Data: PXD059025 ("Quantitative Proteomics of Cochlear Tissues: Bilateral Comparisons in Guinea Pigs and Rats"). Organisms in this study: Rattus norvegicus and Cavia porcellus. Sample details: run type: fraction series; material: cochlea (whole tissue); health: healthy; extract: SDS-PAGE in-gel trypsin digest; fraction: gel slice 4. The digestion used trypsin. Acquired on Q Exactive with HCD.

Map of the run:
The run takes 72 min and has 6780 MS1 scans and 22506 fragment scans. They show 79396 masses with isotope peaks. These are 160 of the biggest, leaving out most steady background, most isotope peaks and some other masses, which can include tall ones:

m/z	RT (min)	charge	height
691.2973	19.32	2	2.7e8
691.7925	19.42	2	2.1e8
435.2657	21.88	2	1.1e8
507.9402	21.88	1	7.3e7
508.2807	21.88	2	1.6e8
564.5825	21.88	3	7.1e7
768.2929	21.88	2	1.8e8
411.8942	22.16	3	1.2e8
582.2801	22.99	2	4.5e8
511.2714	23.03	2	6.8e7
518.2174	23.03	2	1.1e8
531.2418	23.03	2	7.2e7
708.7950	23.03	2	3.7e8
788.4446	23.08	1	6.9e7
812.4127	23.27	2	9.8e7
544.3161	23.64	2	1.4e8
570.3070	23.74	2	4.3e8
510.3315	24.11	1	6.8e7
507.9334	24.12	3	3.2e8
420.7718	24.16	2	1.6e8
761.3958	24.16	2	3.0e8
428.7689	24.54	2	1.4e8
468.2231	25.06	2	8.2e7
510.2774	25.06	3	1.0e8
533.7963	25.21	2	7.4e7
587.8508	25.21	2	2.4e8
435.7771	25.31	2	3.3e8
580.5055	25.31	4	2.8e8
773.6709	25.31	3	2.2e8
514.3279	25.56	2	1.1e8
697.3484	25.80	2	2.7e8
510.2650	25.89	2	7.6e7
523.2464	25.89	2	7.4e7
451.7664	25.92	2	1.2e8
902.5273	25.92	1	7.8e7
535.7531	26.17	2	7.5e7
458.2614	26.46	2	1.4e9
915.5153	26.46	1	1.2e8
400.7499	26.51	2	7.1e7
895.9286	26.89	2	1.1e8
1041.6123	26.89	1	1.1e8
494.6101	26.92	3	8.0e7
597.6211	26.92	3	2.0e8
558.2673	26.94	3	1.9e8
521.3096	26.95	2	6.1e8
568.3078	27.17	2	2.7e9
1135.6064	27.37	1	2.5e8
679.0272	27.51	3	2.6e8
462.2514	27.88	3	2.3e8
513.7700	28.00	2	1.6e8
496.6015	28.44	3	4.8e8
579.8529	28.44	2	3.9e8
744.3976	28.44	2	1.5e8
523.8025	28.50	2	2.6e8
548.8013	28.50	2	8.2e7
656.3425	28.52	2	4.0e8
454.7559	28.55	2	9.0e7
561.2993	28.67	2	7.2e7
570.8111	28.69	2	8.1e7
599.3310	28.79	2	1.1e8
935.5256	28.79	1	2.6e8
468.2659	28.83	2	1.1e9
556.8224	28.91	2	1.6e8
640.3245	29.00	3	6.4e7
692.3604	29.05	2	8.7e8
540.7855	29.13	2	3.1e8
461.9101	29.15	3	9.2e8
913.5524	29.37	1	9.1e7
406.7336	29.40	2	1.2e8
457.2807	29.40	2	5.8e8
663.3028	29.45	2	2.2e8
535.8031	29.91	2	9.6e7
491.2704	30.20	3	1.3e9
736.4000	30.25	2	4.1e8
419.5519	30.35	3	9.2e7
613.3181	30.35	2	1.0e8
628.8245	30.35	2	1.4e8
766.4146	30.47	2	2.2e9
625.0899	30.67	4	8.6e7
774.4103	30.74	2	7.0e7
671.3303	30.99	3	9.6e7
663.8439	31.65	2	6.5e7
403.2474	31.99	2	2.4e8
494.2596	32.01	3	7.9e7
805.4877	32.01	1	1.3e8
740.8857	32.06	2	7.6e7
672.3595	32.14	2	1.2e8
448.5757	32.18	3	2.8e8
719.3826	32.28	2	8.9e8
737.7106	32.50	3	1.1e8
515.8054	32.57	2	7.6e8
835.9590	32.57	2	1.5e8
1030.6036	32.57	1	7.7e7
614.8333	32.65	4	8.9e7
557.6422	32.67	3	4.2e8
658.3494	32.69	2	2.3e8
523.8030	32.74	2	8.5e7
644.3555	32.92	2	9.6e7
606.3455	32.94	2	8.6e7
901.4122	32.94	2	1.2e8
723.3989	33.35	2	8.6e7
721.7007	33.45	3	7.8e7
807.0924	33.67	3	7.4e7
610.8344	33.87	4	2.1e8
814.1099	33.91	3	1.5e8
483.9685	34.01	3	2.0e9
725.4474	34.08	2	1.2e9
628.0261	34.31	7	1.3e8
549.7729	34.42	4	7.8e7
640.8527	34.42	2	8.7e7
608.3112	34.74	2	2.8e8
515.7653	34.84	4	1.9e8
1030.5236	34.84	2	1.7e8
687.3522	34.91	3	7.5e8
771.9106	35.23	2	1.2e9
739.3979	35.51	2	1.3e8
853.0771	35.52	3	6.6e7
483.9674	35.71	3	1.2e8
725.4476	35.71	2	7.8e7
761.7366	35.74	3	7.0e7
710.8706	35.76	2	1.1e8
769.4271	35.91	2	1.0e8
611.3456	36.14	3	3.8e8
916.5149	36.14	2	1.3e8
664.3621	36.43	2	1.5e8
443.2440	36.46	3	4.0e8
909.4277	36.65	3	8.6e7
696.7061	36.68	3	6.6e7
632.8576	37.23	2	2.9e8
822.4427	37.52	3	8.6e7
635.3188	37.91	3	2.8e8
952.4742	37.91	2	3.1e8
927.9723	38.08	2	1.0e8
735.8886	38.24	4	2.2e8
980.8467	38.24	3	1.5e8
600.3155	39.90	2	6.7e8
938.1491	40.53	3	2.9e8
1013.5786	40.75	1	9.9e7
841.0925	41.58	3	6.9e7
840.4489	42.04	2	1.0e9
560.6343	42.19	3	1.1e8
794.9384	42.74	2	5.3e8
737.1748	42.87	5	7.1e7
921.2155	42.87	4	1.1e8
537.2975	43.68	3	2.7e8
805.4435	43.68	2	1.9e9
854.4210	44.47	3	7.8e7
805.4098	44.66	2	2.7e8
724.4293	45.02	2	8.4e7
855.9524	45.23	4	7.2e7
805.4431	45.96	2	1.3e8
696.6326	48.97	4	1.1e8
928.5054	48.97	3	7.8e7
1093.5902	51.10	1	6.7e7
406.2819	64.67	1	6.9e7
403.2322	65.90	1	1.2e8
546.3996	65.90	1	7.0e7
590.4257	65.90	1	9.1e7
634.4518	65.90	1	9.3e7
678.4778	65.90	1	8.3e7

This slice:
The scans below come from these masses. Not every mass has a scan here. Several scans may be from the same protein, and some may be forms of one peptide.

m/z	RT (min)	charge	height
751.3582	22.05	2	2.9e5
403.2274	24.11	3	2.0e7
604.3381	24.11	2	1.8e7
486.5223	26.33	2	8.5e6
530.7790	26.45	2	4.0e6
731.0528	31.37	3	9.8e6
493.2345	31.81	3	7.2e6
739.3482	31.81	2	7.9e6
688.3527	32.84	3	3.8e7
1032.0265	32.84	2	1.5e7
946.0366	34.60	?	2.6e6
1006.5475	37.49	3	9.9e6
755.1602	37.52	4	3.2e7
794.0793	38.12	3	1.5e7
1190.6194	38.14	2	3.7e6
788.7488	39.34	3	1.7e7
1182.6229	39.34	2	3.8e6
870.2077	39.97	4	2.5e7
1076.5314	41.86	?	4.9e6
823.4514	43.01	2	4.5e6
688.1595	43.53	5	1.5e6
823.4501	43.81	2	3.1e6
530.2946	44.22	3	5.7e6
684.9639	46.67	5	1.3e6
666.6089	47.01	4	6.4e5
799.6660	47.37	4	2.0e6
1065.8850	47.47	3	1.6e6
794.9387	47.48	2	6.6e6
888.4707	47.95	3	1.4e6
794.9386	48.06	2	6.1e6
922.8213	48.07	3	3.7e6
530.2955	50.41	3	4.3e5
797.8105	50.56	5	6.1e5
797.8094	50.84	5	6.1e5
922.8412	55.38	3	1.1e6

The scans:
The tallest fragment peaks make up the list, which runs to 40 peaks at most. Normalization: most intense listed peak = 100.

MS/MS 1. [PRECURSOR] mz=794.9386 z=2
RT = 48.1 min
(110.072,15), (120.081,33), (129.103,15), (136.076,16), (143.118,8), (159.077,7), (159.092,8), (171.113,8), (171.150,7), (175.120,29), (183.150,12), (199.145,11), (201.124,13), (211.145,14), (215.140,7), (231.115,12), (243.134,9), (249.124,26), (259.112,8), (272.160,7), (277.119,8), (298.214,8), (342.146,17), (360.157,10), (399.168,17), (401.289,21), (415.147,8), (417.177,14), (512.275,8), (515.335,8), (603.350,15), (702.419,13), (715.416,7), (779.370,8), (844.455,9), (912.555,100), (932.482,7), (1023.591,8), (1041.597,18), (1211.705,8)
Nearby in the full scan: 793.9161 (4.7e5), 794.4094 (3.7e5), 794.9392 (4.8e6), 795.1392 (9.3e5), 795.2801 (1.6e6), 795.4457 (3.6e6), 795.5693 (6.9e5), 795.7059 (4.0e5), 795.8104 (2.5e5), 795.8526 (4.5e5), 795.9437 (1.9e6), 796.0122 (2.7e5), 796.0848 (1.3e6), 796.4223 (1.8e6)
Proposed peptide: EFTGLEPIVSDIIR
Certainty: very strong
Annotated peaks: F immonium (120.081), GL-CO internal (143.118), TG internal (159.077), GL internal (171.113), y1+ (175.120), PI-CO internal (183.150), PI internal (211.145), LE-CO internal (215.140), LE internal (243.134), a2+ (249.124), TGL internal (272.160), b2+ (277.119), b3-H2O+ (360.157), y3+ (401.289), b4-H2O+ (417.177), PIVSD internal (512.275), y5+ (603.350), y6+ (702.419), y8+ (912.555), y9-H2O+ (1023.591), y9+ (1041.597), y11+ (1211.705)

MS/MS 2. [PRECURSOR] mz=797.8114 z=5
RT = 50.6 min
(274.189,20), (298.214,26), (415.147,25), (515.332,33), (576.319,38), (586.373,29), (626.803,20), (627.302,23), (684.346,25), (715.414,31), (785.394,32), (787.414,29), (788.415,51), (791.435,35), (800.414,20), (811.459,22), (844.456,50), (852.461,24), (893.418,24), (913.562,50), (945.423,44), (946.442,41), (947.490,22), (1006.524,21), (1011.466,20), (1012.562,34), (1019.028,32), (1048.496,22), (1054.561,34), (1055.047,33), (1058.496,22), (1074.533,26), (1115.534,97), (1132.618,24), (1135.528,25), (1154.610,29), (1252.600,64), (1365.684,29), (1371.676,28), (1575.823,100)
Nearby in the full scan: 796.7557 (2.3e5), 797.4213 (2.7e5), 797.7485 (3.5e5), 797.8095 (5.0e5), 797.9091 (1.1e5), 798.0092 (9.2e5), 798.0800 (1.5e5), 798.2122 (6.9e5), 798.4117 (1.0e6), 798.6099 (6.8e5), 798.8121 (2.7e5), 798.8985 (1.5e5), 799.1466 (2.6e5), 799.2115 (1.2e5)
Proposed peptide: LSGDWNPLHIDPNFASIAGFEKPILHGLC(cam)TFGFSAR
Certainty: weak
Next best: LSGDWNPLHIDPNFASLAGFEKPILHGLC(cam)TFGFSAR [weak]
I/L variants: identical fragment masses.
Annotated peaks, taking the likeliest candidate: PLHID internal (576.319), y11++ (626.803), y11++ iso1 (627.302), y6+ (684.346), y7+ (785.394), y14++ (788.415), y15++ (852.461), y8+ (945.423), y18++ (1019.028), y19++ (1054.561), y10+ (1115.534), y21++ (1154.610), y11+ (1252.600), y12+ (1365.684), y14+ (1575.823)

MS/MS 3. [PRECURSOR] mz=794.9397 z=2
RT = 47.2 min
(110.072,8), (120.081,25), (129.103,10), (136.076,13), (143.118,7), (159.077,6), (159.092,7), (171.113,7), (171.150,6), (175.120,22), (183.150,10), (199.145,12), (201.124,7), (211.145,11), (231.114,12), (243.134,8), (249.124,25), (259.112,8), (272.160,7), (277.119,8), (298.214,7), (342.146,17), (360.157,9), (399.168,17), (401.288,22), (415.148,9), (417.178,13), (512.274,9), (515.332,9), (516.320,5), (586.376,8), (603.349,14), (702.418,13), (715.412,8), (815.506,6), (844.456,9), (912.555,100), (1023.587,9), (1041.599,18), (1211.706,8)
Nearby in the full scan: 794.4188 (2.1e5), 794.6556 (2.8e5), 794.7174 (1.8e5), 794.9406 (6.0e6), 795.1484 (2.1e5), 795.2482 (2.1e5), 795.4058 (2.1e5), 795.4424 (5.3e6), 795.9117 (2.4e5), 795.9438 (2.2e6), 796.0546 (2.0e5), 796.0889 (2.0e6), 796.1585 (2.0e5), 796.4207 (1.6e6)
The same precursor as scan 1. Shared peaks include scan 1's b2+, y1+, y3+, y5+, y6+, y8+, y9+ and y11+.
Proposed peptide: EFTGLEPIVSDIIR
Certainty: very strong
Annotated peaks: F immonium (120.081), GL-CO internal (143.118), TG internal (159.077), GL internal (171.113), y1+ (175.120), PI-CO internal (183.150), PI internal (211.145), LE internal (243.134), a2+ (249.124), b2-H2O+ (259.112), TGL internal (272.160), b2+ (277.119), b3-H2O+ (360.157), y3+ (401.288), b4-H2O+ (417.178), PIVSD internal (512.274), y4+ (516.320), y5+ (603.349), y6+ (702.418), y7+ (815.506), y8+ (912.555), y9-H2O+ (1023.587), y9+ (1041.599), y11+ (1211.706)

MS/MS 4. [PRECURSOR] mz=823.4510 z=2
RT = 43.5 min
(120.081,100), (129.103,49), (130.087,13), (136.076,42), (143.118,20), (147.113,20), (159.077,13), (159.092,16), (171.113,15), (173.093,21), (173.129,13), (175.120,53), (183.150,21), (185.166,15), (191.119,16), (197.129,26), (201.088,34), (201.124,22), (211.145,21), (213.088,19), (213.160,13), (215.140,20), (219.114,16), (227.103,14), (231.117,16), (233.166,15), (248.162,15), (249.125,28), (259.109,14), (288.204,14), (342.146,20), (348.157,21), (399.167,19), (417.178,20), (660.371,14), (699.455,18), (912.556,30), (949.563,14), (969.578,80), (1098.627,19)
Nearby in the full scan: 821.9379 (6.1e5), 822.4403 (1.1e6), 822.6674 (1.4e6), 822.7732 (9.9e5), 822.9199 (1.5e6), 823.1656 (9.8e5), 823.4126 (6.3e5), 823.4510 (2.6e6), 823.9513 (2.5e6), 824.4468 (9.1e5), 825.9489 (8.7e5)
Proposed peptide: EFTGLEPIVSD(cam)IIR
Certainty: weak
Annotated peaks: F immonium (120.081), y1+ (175.120), a2+ (249.125), b2-H2O+ (259.109), y2+ (288.204), b4-H2O+ (417.178), y5+ (660.371), y8+ (969.578), y9+ (1098.627)

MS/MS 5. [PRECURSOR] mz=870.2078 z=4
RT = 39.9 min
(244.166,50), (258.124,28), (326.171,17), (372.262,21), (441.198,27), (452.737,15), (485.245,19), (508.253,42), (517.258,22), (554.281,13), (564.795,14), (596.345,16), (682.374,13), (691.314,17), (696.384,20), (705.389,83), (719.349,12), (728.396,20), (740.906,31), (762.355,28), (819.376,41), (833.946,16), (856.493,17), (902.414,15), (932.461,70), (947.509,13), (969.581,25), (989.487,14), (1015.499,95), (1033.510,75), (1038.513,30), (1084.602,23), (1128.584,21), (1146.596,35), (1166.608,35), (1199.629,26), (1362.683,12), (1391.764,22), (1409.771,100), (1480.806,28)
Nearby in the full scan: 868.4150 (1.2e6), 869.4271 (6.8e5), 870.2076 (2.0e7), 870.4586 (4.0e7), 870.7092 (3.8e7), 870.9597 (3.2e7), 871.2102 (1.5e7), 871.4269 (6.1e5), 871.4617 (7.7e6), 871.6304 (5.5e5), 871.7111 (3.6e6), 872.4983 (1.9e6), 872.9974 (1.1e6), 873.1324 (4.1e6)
Proposed peptide: GPAAAAHDAGITIFSVGVAWAPLDDLKDM(cam)ASKPK
Certainty: very weak
Next best: GPAAAAHDAGITIFSVGVAWAPLDDLKD(cam)MASKPK [very weak]; GPAAAAHDAGITIFSVGVAWAPLD(cam)DLKDMASKPK [very weak]; GPAAAAHDAGITIFSVGVAWAPLDD(cam)LKDMASKPK [very weak]
These differ only in where the modification sits.
Annotated peaks, taking the likeliest candidate: y2+ (244.166), AW internal (258.124), PLD internal (326.171), y3+ (372.262), PLDD internal (441.198), b12-H2O++ (508.253), b12++ (517.258), PLDDL internal (554.281), b13-H2O++ (564.795), b8+ (691.314), b9+ (762.355), b10+ (819.376), b11+ (932.461), b12-H2O+ (1015.499), b12+ (1033.510), b13-H2O+ (1128.584), b13+ (1146.596), y21++ (1166.608), b15-H2O+ (1362.683)

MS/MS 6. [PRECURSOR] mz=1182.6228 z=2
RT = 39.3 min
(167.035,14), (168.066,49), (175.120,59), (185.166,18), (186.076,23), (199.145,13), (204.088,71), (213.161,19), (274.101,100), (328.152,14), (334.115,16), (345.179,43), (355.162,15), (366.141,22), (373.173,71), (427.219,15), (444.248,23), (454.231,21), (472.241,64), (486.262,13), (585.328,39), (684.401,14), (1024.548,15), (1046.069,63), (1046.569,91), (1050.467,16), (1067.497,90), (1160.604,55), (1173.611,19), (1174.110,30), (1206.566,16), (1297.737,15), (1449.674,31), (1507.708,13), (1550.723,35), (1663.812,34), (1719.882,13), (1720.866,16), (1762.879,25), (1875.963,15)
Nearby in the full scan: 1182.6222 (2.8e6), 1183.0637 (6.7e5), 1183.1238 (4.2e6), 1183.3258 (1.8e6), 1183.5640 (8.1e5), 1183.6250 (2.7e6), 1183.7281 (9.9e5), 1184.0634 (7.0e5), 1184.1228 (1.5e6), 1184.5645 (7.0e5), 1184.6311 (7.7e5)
Proposed peptide: TGDVVIVLTGWRPGSGFTNTMR
Certainty: strong
Annotated peaks: y1+ (175.120), VI-CO internal (185.166), VV internal (199.145), VI internal (213.161), b3+ (274.101), a4+ (345.179), b4-H2O+ (355.162), b4+ (373.173), a5+ (444.248), b5-H2O+ (454.231), b5+ (472.241), b6+ (585.328), b7+ (684.401), y19++ (1046.069), y19++ iso1 (1046.569), y10-NH3+ (1050.467), y10+ (1067.497), p-H2O++ (1173.611), p-NH3++ (1174.110), y11-NH3+ (1206.566), b12+ (1297.737), y13-NH3+ (1449.674), y14-NH3+ (1550.723), y15-NH3+ (1663.812), y16-NH3+ (1762.879), y17-NH3+ (1875.963)

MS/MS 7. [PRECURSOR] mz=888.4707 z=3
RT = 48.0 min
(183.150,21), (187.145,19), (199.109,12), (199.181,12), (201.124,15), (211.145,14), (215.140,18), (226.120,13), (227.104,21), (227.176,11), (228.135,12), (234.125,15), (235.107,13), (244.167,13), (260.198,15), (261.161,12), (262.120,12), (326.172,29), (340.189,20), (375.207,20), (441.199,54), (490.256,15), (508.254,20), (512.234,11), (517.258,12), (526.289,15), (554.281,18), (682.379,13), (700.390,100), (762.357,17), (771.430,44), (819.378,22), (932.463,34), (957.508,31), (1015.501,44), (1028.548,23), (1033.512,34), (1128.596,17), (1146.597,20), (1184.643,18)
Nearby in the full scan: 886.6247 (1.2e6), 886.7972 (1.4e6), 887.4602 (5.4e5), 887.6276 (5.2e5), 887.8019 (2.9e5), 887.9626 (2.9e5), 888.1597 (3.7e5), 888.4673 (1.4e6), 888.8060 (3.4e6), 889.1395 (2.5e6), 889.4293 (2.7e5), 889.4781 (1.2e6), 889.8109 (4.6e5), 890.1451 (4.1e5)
Proposed peptide: GPAAAAHDAGITIFSVGVAWAPLDDLK
Certainty: very strong
Annotated peaks: PL-CO internal (183.150), IT-CO internal (187.145), PL internal (211.145), IT internal (215.140), b3+ (226.120), GVA internal (228.135), FS internal (235.107), y2+ (260.198), IF internal (261.161), PLD internal (326.172), PLDD internal (441.199), y4+ (490.256), b12-H2O++ (508.254), b12++ (517.258), PLDDL internal (554.281), y6-H2O+ (682.379), y6+ (700.390), b9+ (762.357), y7+ (771.430), b10+ (819.378), b11+ (932.463), y8+ (957.508), b12-H2O+ (1015.501), y9+ (1028.548), b12+ (1033.512), b13-H2O+ (1128.596), b13+ (1146.597), y11+ (1184.643)

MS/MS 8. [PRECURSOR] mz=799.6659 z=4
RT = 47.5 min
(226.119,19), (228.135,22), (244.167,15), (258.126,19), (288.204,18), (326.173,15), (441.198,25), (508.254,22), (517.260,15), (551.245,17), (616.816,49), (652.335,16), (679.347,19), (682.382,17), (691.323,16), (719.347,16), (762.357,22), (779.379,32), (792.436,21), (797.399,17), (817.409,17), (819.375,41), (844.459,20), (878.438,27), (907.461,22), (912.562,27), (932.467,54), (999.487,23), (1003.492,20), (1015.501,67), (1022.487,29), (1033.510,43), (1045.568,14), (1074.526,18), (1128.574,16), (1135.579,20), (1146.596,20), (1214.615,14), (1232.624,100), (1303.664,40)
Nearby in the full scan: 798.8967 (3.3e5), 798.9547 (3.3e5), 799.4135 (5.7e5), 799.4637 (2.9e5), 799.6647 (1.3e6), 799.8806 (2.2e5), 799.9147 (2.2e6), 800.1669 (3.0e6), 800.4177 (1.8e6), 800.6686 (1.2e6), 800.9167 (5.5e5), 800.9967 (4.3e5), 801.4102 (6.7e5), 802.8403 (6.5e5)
Relative to scan 7, this peptide measures about 532.24 Da heavier. Shared peaks include scan 7's b3+, b9+, b10+, b11+, b12+, b12++ and b13+. Shifted by that mass: scan 7's y2+ to 792.436 (y7+ here), y4+ to 1022.487 (y9+ here), y6+ to 1232.624 (y11+ here), y7+ to 1303.664 (y12+ here).
Proposed peptide: GPAAAAHDAGITIFSVGVAWAPLDDLKDMASK
Certainty: strong
Annotated peaks: b3+ (226.119), GVA internal (228.135), AW internal (258.126), PLD internal (326.173), PLDD internal (441.198), b12-H2O++ (508.254), b12++ (517.260), y11++ (616.816), y12++ (652.335), y6+ (679.347), PLDDLK internal (682.382), b8+ (691.323), b9+ (762.357), y7+ (792.436), b10+ (819.375), y8+ (907.461), b11+ (932.467), b12-H2O+ (1015.501), y9+ (1022.487), b12+ (1033.510), y10+ (1135.579), b13+ (1146.596), y11-H2O+ (1214.615), y11+ (1232.624), y12+ (1303.664)

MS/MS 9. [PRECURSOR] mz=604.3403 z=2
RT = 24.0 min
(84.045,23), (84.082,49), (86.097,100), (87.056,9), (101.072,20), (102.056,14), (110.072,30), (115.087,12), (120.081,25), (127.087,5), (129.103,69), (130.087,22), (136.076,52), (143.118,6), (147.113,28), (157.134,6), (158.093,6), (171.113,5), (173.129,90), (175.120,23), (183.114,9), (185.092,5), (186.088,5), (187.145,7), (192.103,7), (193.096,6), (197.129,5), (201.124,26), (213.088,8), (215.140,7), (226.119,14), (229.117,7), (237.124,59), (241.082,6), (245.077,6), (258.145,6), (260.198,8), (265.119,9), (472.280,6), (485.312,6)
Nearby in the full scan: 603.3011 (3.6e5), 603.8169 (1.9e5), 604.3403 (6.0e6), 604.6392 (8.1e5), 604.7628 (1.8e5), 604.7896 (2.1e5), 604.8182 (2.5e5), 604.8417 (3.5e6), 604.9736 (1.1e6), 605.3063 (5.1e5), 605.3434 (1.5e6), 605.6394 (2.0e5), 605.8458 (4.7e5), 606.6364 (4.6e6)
Proposed peptide: SIETLKEM(ox)IK
Certainty: strong
Annotated peaks: E-H2O immonium (84.045), K-NH3 immonium (84.082), L/I immonium (86.097), E immonium (102.056), y1-H2O+ (129.103), y1-NH3+ (130.087), y1+ (147.113), a2+ (173.129), b2-H2O+ (183.114), b2+ (201.124), y2+ (260.198), y4-CH4SO+ (472.280)

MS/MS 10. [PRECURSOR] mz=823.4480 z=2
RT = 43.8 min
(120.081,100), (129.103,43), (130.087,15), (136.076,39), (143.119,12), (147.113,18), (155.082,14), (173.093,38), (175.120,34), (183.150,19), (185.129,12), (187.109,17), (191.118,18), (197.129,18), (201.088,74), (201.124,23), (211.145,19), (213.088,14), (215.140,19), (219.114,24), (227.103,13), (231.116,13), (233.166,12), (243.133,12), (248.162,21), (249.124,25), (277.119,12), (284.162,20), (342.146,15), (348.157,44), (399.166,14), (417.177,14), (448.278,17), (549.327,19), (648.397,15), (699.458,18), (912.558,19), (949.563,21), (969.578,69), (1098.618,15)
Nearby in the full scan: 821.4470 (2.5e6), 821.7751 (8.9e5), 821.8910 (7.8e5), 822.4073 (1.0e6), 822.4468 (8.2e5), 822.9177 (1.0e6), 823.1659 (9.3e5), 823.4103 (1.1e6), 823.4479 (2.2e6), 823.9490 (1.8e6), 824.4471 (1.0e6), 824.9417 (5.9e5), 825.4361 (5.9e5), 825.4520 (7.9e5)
Proposed peptide: EFTGLEPIVSD(cam)IIR
Certainty: very weak
Annotated peaks: F immonium (120.081), y1+ (175.120), a2+ (249.124), b2+ (277.119), b4-H2O+ (417.177), y8+ (969.578), y9+ (1098.618)

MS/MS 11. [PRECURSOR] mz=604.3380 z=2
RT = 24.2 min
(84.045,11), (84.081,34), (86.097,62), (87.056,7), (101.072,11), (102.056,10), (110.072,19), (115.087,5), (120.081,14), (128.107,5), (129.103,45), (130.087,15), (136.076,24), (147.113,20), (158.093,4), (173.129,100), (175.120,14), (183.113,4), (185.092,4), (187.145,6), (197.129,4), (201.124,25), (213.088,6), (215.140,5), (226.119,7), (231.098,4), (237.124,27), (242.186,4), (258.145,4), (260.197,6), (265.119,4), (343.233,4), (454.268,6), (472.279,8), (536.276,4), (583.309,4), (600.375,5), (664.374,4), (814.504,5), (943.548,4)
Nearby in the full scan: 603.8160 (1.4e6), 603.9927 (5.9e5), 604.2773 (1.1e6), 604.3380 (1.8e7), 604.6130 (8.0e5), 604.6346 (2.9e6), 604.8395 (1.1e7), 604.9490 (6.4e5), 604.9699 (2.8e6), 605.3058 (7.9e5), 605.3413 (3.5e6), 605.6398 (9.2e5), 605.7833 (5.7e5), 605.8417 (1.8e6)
The same precursor as scan 9 and at about the same time. The peaks in common include that scan's b2+, y1+ and y2+.
Proposed peptide: SIETLKEM(ox)IK
Certainty: very strong
Annotated peaks: E-H2O immonium (84.045), K-NH3 immonium (84.081), L/I immonium (86.097), E immonium (102.056), y1-H2O+ (129.103), y1-NH3+ (130.087), y1+ (147.113), a2+ (173.129), b2-H2O+ (183.113), TL-CO internal (187.145), TL-H2O internal (197.129), b2+ (201.124), ET-H2O internal (213.088), TL internal (215.140), ET internal (231.098), y2-H2O+ (242.186), KE internal (258.145), y2+ (260.197), y3-CH4SO+ (343.233), y4-CH4SO+ (472.279), y4+ (536.276), y5-CH4SO+ (600.375), y5+ (664.374), y7-CH4SO+ (814.504), y8-CH4SO+ (943.548)

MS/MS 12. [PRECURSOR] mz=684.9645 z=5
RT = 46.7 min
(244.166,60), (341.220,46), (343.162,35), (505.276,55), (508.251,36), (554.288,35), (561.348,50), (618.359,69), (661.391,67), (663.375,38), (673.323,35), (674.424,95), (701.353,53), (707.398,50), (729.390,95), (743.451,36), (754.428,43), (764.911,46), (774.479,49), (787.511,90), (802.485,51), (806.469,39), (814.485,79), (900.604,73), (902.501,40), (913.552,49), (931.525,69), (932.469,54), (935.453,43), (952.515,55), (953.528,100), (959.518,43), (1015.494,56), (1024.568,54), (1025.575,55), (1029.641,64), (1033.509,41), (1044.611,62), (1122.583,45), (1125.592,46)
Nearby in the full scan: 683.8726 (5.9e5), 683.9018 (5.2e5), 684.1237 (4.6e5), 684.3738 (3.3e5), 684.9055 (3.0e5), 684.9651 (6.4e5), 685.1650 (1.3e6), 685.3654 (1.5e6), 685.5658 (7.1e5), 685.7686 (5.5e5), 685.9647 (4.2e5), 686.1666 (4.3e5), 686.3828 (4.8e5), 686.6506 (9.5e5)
Against scan 8, the neutral mass is about 225.15 Da heavier. Recurring here: that scan's b11+ and b12+. Moved by the same mass, divided by the ion's charge: scan 8's y11++ to 729.390 (y13++ here), y12++ to 764.911 (y14++ here).
Proposed peptide: GPAAAAHDAGITIFSVGVAWAPLDDLKDMASKPK
Certainty: weak
Annotated peaks: y2+ (244.166), b12-H2O++ (508.251), y13++ (729.390), y14++ (764.911), b11+ (932.469), b12-H2O+ (1015.494), b12+ (1033.509)

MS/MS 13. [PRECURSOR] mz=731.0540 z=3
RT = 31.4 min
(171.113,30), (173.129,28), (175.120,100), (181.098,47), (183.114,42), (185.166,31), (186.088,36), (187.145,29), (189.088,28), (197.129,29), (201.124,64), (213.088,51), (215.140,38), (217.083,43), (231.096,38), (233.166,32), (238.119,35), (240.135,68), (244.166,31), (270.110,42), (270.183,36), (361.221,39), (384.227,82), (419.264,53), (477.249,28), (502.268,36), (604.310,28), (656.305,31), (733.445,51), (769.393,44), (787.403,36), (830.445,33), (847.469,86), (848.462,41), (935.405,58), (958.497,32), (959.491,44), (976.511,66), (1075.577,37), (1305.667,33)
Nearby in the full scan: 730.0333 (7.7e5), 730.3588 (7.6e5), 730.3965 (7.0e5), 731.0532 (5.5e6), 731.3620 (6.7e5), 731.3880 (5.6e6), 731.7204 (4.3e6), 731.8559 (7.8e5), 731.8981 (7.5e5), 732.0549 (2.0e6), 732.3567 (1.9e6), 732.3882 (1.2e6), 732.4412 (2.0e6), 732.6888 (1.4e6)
Proposed peptide: EKGPDFLVTEVENGGSLGSKK
Certainty: strong
Annotated peaks: b2-H2O+ (240.135), GPD internal (270.110), y4+ (419.264), b6-H2O+ (656.305), b7-H2O+ (769.393), b7+ (787.403), y9-NH3+ (830.445), y9+ (847.469), y10-H2O+ (958.497), y10-NH3+ (959.491), y10+ (976.511), y11+ (1075.577), y13+ (1305.667)

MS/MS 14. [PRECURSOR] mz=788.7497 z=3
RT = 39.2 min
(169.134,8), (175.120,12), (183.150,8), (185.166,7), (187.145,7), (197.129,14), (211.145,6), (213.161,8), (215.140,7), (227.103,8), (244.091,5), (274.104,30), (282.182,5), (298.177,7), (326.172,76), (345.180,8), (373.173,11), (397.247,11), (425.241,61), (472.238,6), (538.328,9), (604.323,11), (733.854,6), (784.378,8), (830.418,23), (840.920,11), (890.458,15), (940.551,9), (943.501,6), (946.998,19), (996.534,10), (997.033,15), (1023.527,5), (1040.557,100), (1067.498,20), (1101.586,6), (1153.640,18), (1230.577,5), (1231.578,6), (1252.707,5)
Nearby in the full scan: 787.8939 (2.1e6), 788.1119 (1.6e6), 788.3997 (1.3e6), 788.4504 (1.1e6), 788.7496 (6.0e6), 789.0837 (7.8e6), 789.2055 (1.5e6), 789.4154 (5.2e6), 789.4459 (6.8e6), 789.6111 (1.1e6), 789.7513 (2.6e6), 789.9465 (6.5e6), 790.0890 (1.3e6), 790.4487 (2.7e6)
Same neutral mass as scan 6, in a different charge state and at about the same time. Shared peaks include scan 6's b3+, b4+, b5+, y1+ and y10+.
Proposed peptide: TGDVVIVLTGWRPGSGFTNTMR
Certainty: strong
Annotated peaks: y1+ (175.120), b3+ (274.104), a4+ (345.180), b4+ (373.173), b5+ (472.238), y13++ (733.854), y14++ (784.378), y15++ (840.920), y16++ (890.458), y17++ (946.998), y18++ (996.534), y18++ iso1 (997.033), y10+ (1067.498)

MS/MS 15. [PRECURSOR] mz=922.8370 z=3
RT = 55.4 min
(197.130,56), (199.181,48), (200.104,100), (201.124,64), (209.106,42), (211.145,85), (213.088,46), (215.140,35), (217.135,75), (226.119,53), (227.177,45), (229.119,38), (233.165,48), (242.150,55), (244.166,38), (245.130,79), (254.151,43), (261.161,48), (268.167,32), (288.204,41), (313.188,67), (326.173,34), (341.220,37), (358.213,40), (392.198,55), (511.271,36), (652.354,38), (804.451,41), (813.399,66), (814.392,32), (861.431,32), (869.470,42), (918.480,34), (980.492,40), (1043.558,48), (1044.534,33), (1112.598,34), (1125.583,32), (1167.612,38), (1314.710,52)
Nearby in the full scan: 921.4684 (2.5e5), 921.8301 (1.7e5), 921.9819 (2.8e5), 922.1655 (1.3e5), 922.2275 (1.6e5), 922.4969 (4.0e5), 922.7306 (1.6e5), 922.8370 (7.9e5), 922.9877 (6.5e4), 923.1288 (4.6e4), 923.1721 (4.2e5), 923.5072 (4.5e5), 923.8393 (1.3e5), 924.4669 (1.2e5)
Proposed peptide: unidentified

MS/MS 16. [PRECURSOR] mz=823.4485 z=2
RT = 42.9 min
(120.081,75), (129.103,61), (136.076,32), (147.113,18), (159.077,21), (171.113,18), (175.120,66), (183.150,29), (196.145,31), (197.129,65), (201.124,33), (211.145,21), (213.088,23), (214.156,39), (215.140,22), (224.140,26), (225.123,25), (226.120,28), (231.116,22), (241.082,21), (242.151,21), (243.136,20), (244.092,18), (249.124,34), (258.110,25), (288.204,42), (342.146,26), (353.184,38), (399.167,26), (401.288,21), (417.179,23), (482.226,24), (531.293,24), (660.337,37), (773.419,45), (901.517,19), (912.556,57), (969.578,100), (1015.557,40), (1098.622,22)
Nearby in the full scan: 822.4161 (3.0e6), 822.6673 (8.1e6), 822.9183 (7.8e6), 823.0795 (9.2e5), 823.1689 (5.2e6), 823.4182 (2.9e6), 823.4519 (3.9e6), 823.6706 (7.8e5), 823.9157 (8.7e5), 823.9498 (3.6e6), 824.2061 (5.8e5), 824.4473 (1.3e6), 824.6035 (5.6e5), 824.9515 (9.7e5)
Proposed peptide: EFTGLE(cam)PIVSDIIR
Certainty: very weak
Next best: EFTGLEPIVSD(cam)IIR [very weak]
These differ only in where the modification sits.
Annotated peaks, taking the likeliest candidate: F immonium (120.081), y1+ (175.120), a2+ (249.124), y2+ (288.204), y3+ (401.288), b4-H2O+ (417.179), y8+ (912.556), y9+ (1098.622)

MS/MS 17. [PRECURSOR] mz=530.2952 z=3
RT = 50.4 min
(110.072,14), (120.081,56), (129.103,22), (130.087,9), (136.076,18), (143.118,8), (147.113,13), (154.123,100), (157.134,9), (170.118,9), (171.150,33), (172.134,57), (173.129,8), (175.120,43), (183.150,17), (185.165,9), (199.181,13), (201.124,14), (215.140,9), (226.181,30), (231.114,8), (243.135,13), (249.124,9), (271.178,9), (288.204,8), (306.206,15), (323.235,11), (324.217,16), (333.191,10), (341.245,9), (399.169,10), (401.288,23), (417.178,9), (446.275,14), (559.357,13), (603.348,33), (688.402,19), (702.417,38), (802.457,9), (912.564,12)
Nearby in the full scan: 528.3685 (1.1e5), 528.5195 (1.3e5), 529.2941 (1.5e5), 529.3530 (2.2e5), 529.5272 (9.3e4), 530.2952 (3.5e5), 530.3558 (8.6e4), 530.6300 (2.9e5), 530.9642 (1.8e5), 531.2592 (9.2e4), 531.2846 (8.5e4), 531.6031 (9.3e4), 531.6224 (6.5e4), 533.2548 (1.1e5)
The same neutral mass as scan 3, at another charge, but 3 min later. The peaks in common include scan 3's y1+, y3+, y5+ and y6+.
Proposed peptide: EFTGLEPIVSDIIR
Certainty: strong
Annotated peaks: F immonium (120.081), y1+ (175.120), a2+ (249.124), y2-NH3+ (271.178), y2+ (288.204), y3+ (401.288), b4-H2O+ (417.178), y5+ (603.348), y6+ (702.417)

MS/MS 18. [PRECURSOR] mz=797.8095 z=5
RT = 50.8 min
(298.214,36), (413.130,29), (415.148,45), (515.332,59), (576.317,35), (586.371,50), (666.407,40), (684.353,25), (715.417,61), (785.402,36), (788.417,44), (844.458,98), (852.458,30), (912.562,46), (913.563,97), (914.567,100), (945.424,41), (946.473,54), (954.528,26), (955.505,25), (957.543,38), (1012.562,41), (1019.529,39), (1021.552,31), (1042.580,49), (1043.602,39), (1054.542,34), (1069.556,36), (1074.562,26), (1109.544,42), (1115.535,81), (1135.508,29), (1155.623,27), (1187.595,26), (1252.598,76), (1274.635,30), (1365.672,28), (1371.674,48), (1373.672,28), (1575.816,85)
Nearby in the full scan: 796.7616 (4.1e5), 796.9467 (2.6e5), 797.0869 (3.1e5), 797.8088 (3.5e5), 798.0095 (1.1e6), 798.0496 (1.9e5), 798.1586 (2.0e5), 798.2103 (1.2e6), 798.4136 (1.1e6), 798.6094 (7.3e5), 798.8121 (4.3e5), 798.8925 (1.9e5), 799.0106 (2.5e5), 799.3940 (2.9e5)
Proposed peptide: LSGDWNPLHIDPNFASIAGFEKPILHGLC(cam)TFGFSAR
Certainty: weak
Next best: LSGDWNPLHIDPNFASLAGFEKPILHGLC(cam)TFGFSAR [weak]
I/L variants: identical fragment masses.
Annotated peaks, taking the likeliest candidate: PLHID internal (576.317), y6+ (684.353), y7+ (785.402), y14++ (788.417), y15++ (852.458), y8+ (945.424), y19++ (1054.542), y10+ (1115.535), y11+ (1252.598), y12+ (1365.672), y14+ (1575.816)

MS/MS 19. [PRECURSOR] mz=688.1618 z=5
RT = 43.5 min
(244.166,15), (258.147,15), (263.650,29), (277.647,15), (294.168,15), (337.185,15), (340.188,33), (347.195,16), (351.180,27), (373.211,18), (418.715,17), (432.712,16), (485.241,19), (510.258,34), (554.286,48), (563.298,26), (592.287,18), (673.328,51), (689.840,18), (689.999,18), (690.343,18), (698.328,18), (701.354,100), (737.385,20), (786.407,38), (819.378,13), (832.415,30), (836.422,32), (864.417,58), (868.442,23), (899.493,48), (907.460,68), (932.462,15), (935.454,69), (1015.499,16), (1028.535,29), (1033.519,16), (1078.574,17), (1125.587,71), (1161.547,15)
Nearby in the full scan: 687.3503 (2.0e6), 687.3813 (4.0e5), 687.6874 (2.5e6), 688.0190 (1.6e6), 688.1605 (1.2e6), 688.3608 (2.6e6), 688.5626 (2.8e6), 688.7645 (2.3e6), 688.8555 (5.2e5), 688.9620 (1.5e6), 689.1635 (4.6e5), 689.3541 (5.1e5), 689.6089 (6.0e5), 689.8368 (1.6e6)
Against scan 8, this peptide measures about 241.14 Da heavier. Shared peaks include scan 8's b10+, b11+ and b12+. Shifted by that mass, divided by the ion's charge: scan 8's y11++ to 737.385 (y13++ here).
Proposed peptide: GPAAAAHDAGITIFSVGVAWAPLDDLKDM(ox)ASKPK
Certainty: weak
Annotated peaks: y2+ (244.166), y13++ (737.385), b10+ (819.378), b11+ (932.462), b12-H2O+ (1015.499), b12+ (1033.519), b23-H2O++ (1078.574)
Likely interfering peptide: RHPYFYAPELLYYAEK (3+), giving b2+ (294.168), y3+ (347.195), y4+ (510.258), b4+ (554.286), b5+ (701.354), y6+ (786.407), b6+ (864.417), y7+ (899.493), b7+ (935.454), y8+ (1028.535), y9+ (1125.587), b9+ (1161.547)

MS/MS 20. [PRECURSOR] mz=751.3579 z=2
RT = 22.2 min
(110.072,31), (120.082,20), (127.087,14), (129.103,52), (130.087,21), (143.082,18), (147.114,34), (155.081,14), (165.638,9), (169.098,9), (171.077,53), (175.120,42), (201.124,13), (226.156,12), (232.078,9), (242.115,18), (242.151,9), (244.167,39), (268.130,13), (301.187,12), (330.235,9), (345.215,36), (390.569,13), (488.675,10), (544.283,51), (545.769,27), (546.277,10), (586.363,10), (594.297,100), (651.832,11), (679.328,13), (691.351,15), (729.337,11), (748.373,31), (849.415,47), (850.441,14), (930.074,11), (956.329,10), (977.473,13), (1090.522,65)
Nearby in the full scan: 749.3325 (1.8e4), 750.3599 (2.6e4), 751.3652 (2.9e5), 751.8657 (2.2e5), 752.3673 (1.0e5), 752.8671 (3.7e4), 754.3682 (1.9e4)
Proposed peptide: GSP(ox)GPP(ox)GATGFP(ox)GAAGR
Certainty: moderate
Annotated peaks: F immonium (120.082), GP-CO internal (127.087), AA internal (143.082), GP internal (155.081), P(ox)G internal (171.077), y1+ (175.120), P(ox)GA internal (242.115), P(ox)GP internal (268.130), y6+ (544.283), y12++ (545.769), y13++ (594.297), y15++ (679.328), y7+ (691.351), y8+ (748.373), y9+ (849.415), y11+ (977.473), y12+ (1090.522)

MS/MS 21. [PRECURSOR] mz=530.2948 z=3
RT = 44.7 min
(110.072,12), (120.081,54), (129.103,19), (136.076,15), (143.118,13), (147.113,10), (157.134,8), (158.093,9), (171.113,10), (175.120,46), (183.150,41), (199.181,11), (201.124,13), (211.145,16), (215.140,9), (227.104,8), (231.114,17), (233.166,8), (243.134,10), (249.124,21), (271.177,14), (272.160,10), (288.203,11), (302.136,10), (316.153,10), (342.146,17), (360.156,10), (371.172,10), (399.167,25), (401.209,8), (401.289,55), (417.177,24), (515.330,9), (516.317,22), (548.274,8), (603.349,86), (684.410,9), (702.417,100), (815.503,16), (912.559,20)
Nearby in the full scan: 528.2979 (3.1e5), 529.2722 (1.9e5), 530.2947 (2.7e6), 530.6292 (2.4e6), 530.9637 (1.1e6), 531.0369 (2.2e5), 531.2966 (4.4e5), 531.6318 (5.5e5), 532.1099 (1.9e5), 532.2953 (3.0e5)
Same neutral mass as scan 1, in a different charge state, but 3 min earlier. The peaks in common include scan 1's y1+, y3+, y5+, y6+ and y8+.
Proposed peptide: EFTGLEPIVSDIIR
Certainty: very strong
Annotated peaks: F immonium (120.081), GL-CO internal (143.118), y1-NH3+ (158.093), GL internal (171.113), y1+ (175.120), PI-CO internal (183.150), PI internal (211.145), LE-CO internal (215.140), EP internal (227.104), LE internal (243.134), a2+ (249.124), y2-NH3+ (271.177), TGL internal (272.160), y2+ (288.203), VSD internal (302.136), SDI internal (316.153), b3-H2O+ (360.156), y3+ (401.289), b4-H2O+ (417.177), y4+ (516.317), b5+ (548.274), y5+ (603.349), y6-H2O+ (684.410), y6+ (702.417), y7+ (815.503), y8+ (912.559)

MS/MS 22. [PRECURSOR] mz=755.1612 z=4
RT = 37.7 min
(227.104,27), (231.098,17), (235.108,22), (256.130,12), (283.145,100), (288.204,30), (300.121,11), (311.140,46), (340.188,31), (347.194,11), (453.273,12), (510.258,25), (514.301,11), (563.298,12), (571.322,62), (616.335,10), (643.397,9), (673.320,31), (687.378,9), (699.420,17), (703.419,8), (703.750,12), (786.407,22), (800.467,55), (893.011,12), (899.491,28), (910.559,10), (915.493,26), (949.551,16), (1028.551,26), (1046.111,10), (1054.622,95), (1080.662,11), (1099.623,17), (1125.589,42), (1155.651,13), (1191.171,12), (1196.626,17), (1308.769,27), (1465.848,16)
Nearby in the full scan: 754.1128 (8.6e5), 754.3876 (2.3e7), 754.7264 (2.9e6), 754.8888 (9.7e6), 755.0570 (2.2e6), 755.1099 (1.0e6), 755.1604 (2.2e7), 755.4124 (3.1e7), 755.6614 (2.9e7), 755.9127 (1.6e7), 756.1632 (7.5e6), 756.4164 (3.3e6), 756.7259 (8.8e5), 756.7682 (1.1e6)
Proposed peptide: TATESFASDPILYRPVAVALDTKGPEIR
Certainty: strong
Annotated peaks: PE internal (227.104), TE internal (231.098), SF internal (235.108), b3-H2O+ (256.130), y2+ (288.204), SDP internal (300.121), PEI internal (340.188), y4+ (514.301), y5+ (571.322), PILYR internal (643.397), y6+ (699.420), y19+++ (703.419), y19+++ iso1 (703.750), y7+ (800.467), y16++ (893.011), y8+ (915.493), y17++ (949.551), y19-NH3++ (1046.111), y19++ (1054.622), y10+ (1099.623), y21++ (1155.651), y22++ (1191.171), y14+ (1465.848)

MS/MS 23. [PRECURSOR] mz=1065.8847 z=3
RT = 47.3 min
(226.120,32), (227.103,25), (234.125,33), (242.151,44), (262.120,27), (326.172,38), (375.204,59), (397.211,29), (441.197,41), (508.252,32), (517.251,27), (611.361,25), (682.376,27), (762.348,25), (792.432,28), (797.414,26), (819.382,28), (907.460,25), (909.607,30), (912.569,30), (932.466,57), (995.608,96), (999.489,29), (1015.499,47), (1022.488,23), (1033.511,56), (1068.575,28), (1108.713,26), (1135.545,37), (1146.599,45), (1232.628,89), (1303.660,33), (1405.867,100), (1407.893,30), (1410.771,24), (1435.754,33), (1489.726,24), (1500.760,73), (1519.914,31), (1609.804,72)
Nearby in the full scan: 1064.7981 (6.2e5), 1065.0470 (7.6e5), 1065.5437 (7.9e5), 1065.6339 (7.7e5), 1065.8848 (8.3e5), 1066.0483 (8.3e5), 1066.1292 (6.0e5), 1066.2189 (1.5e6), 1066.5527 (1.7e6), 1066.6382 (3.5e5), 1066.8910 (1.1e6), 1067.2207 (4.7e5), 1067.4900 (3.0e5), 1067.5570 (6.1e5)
Same neutral mass as scan 8, at another charge and at about the same time. Recurring here: scan 8's b12+, b12++, b13+, y7+, y8+, y9+, y11+ and y12+.
Proposed peptide: GPAAAAHDAGITIFSVGVAWAPLDDLKDMASK
Certainty: strong
Annotated peaks: b3+ (226.120), AGI internal (242.151), PLD internal (326.172), APLD internal (397.211), PLDD internal (441.197), b12-H2O++ (508.252), b12++ (517.251), PLDDLK internal (682.376), b9+ (762.348), y7+ (792.432), b10+ (819.382), y8+ (907.460), b11+ (932.466), b12-H2O+ (1015.499), y9+ (1022.488), b12+ (1033.511), b13+ (1146.599), y11+ (1232.628), y12+ (1303.660), y13+ (1489.726)

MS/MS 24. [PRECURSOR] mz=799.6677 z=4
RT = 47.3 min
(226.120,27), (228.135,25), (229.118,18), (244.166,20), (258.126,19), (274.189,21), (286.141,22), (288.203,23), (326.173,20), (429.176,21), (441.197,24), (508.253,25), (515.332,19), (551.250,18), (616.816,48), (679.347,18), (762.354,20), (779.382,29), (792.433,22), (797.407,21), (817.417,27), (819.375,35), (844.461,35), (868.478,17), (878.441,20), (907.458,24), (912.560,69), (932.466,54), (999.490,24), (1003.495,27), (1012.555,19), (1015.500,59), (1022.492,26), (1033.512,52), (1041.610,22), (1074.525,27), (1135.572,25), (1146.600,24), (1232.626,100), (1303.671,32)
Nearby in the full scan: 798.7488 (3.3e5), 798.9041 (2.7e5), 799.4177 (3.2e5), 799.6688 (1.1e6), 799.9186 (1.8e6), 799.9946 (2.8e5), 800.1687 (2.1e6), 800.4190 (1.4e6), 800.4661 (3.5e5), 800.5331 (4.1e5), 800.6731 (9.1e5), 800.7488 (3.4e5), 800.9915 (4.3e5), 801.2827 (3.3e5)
Same precursor as scan 8 and at about the same time. The peaks in common include that scan's y6+, y7+, y8+, y9+, y10+, y11+, y11++ and y12+.
Proposed peptide: GPAAAAHDAGITIFSVGVAWAPLDDLKDMASK
Certainty: strong
Annotated peaks: b3+ (226.120), GVA internal (228.135), LD internal (229.118), AW internal (258.126), PLD internal (326.173), PLDD internal (441.197), b12-H2O++ (508.253), y5+ (551.250), y11++ (616.816), y6+ (679.347), b9+ (762.354), y7+ (792.433), b10+ (819.375), y8+ (907.458), b11+ (932.466), b12-H2O+ (1015.500), y9+ (1022.492), b12+ (1033.512), y10+ (1135.572), b13+ (1146.600), y11+ (1232.626), y12+ (1303.671)

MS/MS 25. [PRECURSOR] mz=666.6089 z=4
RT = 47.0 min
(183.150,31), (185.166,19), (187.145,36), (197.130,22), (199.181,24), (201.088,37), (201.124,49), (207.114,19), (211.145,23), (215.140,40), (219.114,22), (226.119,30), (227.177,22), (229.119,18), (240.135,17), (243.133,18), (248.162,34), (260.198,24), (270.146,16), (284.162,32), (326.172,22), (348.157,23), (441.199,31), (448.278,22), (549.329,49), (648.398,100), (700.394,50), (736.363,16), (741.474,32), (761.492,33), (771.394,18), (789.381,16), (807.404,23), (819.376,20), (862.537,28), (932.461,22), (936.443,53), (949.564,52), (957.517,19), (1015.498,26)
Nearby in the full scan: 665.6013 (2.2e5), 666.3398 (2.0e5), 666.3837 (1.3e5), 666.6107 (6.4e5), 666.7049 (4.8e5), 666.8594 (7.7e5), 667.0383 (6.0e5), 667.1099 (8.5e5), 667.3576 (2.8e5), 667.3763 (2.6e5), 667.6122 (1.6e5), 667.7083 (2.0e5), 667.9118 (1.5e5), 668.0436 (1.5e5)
The same neutral mass as scan 7, at another charge. The peaks in common include scan 7's b3+, b10+, b11+, y2+, y6+ and y8+.
Proposed peptide: GPAAAAHDAGITIFSVGVAWAPLDDLK
Certainty: weak
Annotated peaks: b3+ (226.119), y2+ (260.198), y6+ (700.394), b10+ (819.376), b11+ (932.461), y8+ (957.517), b12-H2O+ (1015.498)

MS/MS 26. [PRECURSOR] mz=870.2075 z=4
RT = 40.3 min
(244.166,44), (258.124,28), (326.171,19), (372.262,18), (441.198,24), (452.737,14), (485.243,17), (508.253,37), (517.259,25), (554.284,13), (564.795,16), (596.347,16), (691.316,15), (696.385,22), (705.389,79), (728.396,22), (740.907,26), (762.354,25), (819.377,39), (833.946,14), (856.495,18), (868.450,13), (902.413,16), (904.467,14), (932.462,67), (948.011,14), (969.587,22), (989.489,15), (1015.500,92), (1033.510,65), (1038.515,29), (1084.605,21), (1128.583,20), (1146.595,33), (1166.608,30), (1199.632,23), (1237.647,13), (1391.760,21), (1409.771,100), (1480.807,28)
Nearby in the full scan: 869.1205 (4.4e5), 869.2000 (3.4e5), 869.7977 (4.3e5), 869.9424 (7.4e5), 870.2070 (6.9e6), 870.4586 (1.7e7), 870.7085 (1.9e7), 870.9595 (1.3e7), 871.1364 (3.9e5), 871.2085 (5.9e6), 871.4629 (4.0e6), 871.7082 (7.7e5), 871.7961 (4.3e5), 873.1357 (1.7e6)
Proposed peptide: GPAAAAHDAGITIFSVGVAWAPLDDLKDM(cam)ASKPK
Certainty: very weak
Next best: GPAAAAHDAGITIFSVGVAWAPLDDLKD(cam)MASKPK [very weak]; GPAAAAHDAGITIFSVGVAWAPLD(cam)DLKDMASKPK [very weak]; GPAAAAHDAGITIFSVGVAWAPLDD(cam)LKDMASKPK [very weak]
These differ only in where the modification sits.
Annotated peaks, taking the likeliest candidate: y2+ (244.166), AW internal (258.124), PLD internal (326.171), y3+ (372.262), PLDD internal (441.198), b12-H2O++ (508.253), b12++ (517.259), PLDDL internal (554.284), b13-H2O++ (564.795), b8+ (691.316), b9+ (762.354), b10+ (819.377), a11+ (904.467), b11+ (932.462), b12-H2O+ (1015.500), b12+ (1033.510), b13-H2O+ (1128.583), b13+ (1146.595), y21++ (1166.608)

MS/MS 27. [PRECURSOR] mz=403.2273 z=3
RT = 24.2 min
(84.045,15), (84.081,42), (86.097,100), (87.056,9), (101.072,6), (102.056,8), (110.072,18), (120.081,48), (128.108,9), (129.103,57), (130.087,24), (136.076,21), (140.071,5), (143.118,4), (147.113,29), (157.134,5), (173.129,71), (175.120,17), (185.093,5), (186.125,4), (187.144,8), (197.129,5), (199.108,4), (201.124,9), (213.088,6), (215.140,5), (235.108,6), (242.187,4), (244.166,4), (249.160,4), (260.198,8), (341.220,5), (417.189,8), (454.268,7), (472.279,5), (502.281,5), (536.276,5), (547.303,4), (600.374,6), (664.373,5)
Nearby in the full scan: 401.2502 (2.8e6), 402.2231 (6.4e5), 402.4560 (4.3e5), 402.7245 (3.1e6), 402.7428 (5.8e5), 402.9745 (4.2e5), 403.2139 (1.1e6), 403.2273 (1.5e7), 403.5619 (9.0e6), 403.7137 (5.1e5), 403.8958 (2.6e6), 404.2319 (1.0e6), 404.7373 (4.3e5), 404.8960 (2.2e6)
Same neutral mass as scan 11, at another charge and at about the same time. Shared peaks include that scan's b2+, y1+, y2+, y4+ and y5+.
Proposed peptide: SIETLKEM(ox)IK
Certainty: very strong
Annotated peaks: E-H2O immonium (84.045), K-NH3 immonium (84.081), L/I immonium (86.097), E immonium (102.056), y1-H2O+ (129.103), y1-NH3+ (130.087), y1+ (147.113), a2+ (173.129), TL-CO internal (187.144), TL-H2O internal (197.129), b2+ (201.124), TL internal (215.140), y2-H2O+ (242.187), y2+ (260.198), y4-CH4SO+ (472.279), y4+ (536.276), y5-CH4SO+ (600.374), y5+ (664.373)

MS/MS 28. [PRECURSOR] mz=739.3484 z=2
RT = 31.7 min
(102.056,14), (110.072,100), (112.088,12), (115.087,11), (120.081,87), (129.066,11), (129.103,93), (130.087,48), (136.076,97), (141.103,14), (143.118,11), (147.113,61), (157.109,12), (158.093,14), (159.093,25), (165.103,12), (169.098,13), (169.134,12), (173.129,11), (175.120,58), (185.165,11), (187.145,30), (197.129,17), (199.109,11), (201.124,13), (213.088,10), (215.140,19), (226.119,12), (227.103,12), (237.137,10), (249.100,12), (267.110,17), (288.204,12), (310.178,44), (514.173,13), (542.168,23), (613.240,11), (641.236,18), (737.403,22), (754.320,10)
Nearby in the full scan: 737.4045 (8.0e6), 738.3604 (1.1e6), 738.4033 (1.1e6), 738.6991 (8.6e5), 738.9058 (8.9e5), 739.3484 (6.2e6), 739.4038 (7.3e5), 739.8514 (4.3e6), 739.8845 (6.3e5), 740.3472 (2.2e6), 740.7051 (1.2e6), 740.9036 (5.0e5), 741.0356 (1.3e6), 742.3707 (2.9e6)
Proposed peptide: C(cam)DEHVLWLDYK
Certainty: very strong
Annotated peaks: E immonium (102.056), H immonium (110.072), y1-H2O+ (129.103), y1-NH3+ (130.087), Y immonium (136.076), y1+ (147.113), W immonium (159.093), HV internal (237.137), EH-H2O internal (249.100), EH internal (267.110), y2+ (310.178), a4+ (514.173), b4+ (542.168), a5+ (613.240), b5+ (641.236), b6+ (754.320)

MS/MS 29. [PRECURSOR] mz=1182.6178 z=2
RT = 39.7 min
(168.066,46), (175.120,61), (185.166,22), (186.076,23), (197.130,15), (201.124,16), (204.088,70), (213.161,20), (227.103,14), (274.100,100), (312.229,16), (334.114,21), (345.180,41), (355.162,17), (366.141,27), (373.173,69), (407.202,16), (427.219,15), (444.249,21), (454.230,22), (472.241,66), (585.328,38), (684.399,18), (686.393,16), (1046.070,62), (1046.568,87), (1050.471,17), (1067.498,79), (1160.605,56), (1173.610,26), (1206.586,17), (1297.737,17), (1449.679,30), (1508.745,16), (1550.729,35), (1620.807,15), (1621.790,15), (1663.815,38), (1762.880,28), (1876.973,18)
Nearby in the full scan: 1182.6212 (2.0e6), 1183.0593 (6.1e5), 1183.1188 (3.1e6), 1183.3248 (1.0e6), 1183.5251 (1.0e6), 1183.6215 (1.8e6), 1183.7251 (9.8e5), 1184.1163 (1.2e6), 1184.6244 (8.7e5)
Same neutral mass as scan 14, at another charge. Shared peaks include that scan's b3+, b4+, b5+, y1+ and y10+.
Proposed peptide: TGDVVIVLTGWRPGSGFTNTMR
Certainty: strong
Annotated peaks: y1+ (175.120), VI-CO internal (185.166), VI internal (213.161), b3+ (274.100), VVI internal (312.229), a4+ (345.180), b4-H2O+ (355.162), b4+ (373.173), y3+ (407.202), a5+ (444.249), b5-H2O+ (454.230), b5+ (472.241), b6+ (585.328), b7+ (684.399), y19++ (1046.070), y19++ iso1 (1046.568), y10-NH3+ (1050.471), y10+ (1067.498), p-H2O++ (1173.610), y11-NH3+ (1206.586), b12+ (1297.737), y13-NH3+ (1449.679), y14-NH3+ (1550.729), y15-NH3+ (1663.815), y16-NH3+ (1762.880)

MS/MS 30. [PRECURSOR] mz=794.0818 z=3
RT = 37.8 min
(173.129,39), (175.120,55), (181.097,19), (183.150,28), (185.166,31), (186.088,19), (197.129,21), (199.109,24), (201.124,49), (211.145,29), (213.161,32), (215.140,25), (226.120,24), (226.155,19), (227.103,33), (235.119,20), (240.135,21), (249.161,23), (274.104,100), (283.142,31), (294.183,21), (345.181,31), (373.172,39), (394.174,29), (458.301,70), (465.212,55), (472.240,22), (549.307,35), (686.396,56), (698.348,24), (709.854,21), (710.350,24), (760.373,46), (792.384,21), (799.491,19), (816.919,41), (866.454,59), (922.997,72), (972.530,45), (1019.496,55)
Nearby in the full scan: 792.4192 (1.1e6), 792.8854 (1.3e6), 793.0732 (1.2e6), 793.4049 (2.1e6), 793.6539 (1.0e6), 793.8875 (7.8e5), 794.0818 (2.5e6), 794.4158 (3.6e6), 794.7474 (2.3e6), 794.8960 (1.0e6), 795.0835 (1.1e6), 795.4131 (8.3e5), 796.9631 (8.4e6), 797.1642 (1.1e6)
Against scan 6, the neutral mass is about 15.99 Da heavier. The peaks in common include that scan's b3+, b4+, b5+ and y1+.
Proposed peptide: TGDVVIVLTGWRPGSGFTNTM(ox)R
Certainty: strong
Annotated peaks: y1+ (175.120), b3+ (274.104), b4+ (373.172), y8++ (465.212), b5+ (472.240), y10-CH4SO+ (1019.496)

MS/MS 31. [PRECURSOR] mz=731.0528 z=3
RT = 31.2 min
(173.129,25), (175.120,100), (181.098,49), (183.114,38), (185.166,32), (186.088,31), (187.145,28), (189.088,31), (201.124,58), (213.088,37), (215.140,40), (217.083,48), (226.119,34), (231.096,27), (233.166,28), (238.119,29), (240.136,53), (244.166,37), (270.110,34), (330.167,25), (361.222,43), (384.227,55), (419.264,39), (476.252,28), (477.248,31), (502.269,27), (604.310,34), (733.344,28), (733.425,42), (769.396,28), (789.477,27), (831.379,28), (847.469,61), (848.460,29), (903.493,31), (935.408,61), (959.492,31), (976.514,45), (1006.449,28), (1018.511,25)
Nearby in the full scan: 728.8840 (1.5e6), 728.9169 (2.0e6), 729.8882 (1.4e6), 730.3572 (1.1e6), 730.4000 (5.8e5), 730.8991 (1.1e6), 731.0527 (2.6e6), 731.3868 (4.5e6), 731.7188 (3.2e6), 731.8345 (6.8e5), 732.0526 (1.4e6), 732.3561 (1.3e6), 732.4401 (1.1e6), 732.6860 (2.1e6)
The same precursor as scan 13 and at about the same time. The peaks in common include scan 13's y4+, y9+ and y10+.
Proposed peptide: EKGPDFLVTEVENGGSLGSKK
Certainty: weak
Annotated peaks: b2-H2O+ (240.136), y4+ (419.264), y8+ (733.425), b7-H2O+ (769.396), y9+ (847.469), y10-NH3+ (959.492), y10+ (976.514)

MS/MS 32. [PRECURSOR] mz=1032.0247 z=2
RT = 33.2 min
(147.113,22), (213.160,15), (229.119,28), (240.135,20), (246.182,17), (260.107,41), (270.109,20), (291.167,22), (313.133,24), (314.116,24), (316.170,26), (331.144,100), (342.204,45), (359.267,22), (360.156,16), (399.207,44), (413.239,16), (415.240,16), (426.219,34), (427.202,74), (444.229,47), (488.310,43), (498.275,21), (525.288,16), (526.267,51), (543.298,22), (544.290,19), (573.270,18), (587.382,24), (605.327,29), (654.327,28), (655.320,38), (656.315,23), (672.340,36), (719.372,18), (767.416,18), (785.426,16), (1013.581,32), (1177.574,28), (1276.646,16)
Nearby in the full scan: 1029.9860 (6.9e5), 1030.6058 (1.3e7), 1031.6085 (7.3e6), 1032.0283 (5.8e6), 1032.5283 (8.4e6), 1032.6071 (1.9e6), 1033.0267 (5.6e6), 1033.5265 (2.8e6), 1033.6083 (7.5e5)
Proposed peptide: EKGPDFLVTEVENGGSLGSK
Certainty: strong
Annotated peaks: y1+ (147.113), b2-H2O+ (240.135), y3+ (291.167), y7+ (605.327), y8+ (719.372), y12+ (1177.574), y13+ (1276.646)

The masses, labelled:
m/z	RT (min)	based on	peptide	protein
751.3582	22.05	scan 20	GSP(ox)GPP(ox)GATGFP(ox)GAAGR (uncertain)	COL1A1, if the peptide is right
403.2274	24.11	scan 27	SIETLKEM(ox)IK	PKM
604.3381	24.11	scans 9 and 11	SIETLKEM(ox)IK	PKM
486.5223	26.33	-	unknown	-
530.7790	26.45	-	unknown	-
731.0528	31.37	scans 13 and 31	EKGPDFLVTEVENGGSLGSKK	PKM
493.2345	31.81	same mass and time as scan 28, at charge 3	C(cam)DEHVLWLDYK	PKM
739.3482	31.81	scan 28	C(cam)DEHVLWLDYK	PKM
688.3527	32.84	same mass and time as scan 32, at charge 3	EKGPDFLVTEVENGGSLGSK	PKM
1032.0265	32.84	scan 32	EKGPDFLVTEVENGGSLGSK	PKM
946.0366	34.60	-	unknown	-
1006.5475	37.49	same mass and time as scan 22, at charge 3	TATESFASDPILYRPVAVALDTKGPEIR	PKM
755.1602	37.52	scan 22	TATESFASDPILYRPVAVALDTKGPEIR	PKM
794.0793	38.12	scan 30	TGDVVIVLTGWRPGSGFTNTM(ox)R	PKM
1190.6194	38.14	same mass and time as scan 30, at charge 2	TGDVVIVLTGWRPGSGFTNTM(ox)R	PKM
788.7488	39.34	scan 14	TGDVVIVLTGWRPGSGFTNTMR	PKM
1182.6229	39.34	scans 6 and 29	TGDVVIVLTGWRPGSGFTNTMR	PKM
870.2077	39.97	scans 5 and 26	GPAAAAHDAGITIFSVGVAWAPLDDLKDM(cam)ASKPK (only a guess)	COCH, if the peptide is right
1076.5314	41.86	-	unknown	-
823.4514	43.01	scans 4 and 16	EFTGLEPIVSD(cam)IIR (only a guess)	COCH, if the peptide is right
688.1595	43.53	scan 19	GPAAAAHDAGITIFSVGVAWAPLDDLKDM(ox)ASKPK (uncertain)	COCH, if the peptide is right
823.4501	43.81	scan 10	EFTGLEPIVSD(cam)IIR (only a guess)	COCH, if the peptide is right
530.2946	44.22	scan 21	EFTGLEPIVSDIIR	COCH
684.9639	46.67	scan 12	GPAAAAHDAGITIFSVGVAWAPLDDLKDMASKPK (uncertain)	COCH, if the peptide is right
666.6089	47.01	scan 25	GPAAAAHDAGITIFSVGVAWAPLDDLK (uncertain)	COCH, if the peptide is right
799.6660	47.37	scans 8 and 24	GPAAAAHDAGITIFSVGVAWAPLDDLKDMASK	COCH
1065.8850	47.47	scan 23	GPAAAAHDAGITIFSVGVAWAPLDDLKDMASK	COCH
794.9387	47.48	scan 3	EFTGLEPIVSDIIR	COCH
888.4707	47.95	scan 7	GPAAAAHDAGITIFSVGVAWAPLDDLK	COCH
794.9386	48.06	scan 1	EFTGLEPIVSDIIR	COCH
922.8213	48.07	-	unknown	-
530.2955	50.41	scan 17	EFTGLEPIVSDIIR	COCH
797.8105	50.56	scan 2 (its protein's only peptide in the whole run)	LSGDWNPLHIDPNFASIAGFEKPILHGLC(cam)TFGFSAR (I or L uncertain)	Peroxisomal multifunctional enzyme type 2 (O70529) (rests on one peptide)
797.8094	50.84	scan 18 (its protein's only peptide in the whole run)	LSGDWNPLHIDPNFASIAGFEKPILHGLC(cam)TFGFSAR (I or L uncertain)	Peroxisomal multifunctional enzyme type 2 (O70529) (rests on one peptide)
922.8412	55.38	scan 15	unknown	-

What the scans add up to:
- Scans 1, 3, 7, 8, 17, 21, 23 and 24: 3 peptides of Cochlin (COCH, P84552). These scans cover residues 484-515 and 526-539 of its 550 residues. Scans 4, 5, 10, 12, 16, 19, 25 and 26 may belong here too.
- Scans 6, 9, 11, 13, 14, 22, 27, 28, 29, 30 and 32: 6 peptides of Pyruvate kinase (PKM, A0A286Y0L7). These scans cover residues 57-66, 93-120, 152-162, 187-207 and 505-526 of its 531 residues. Scan 31 may belong here too.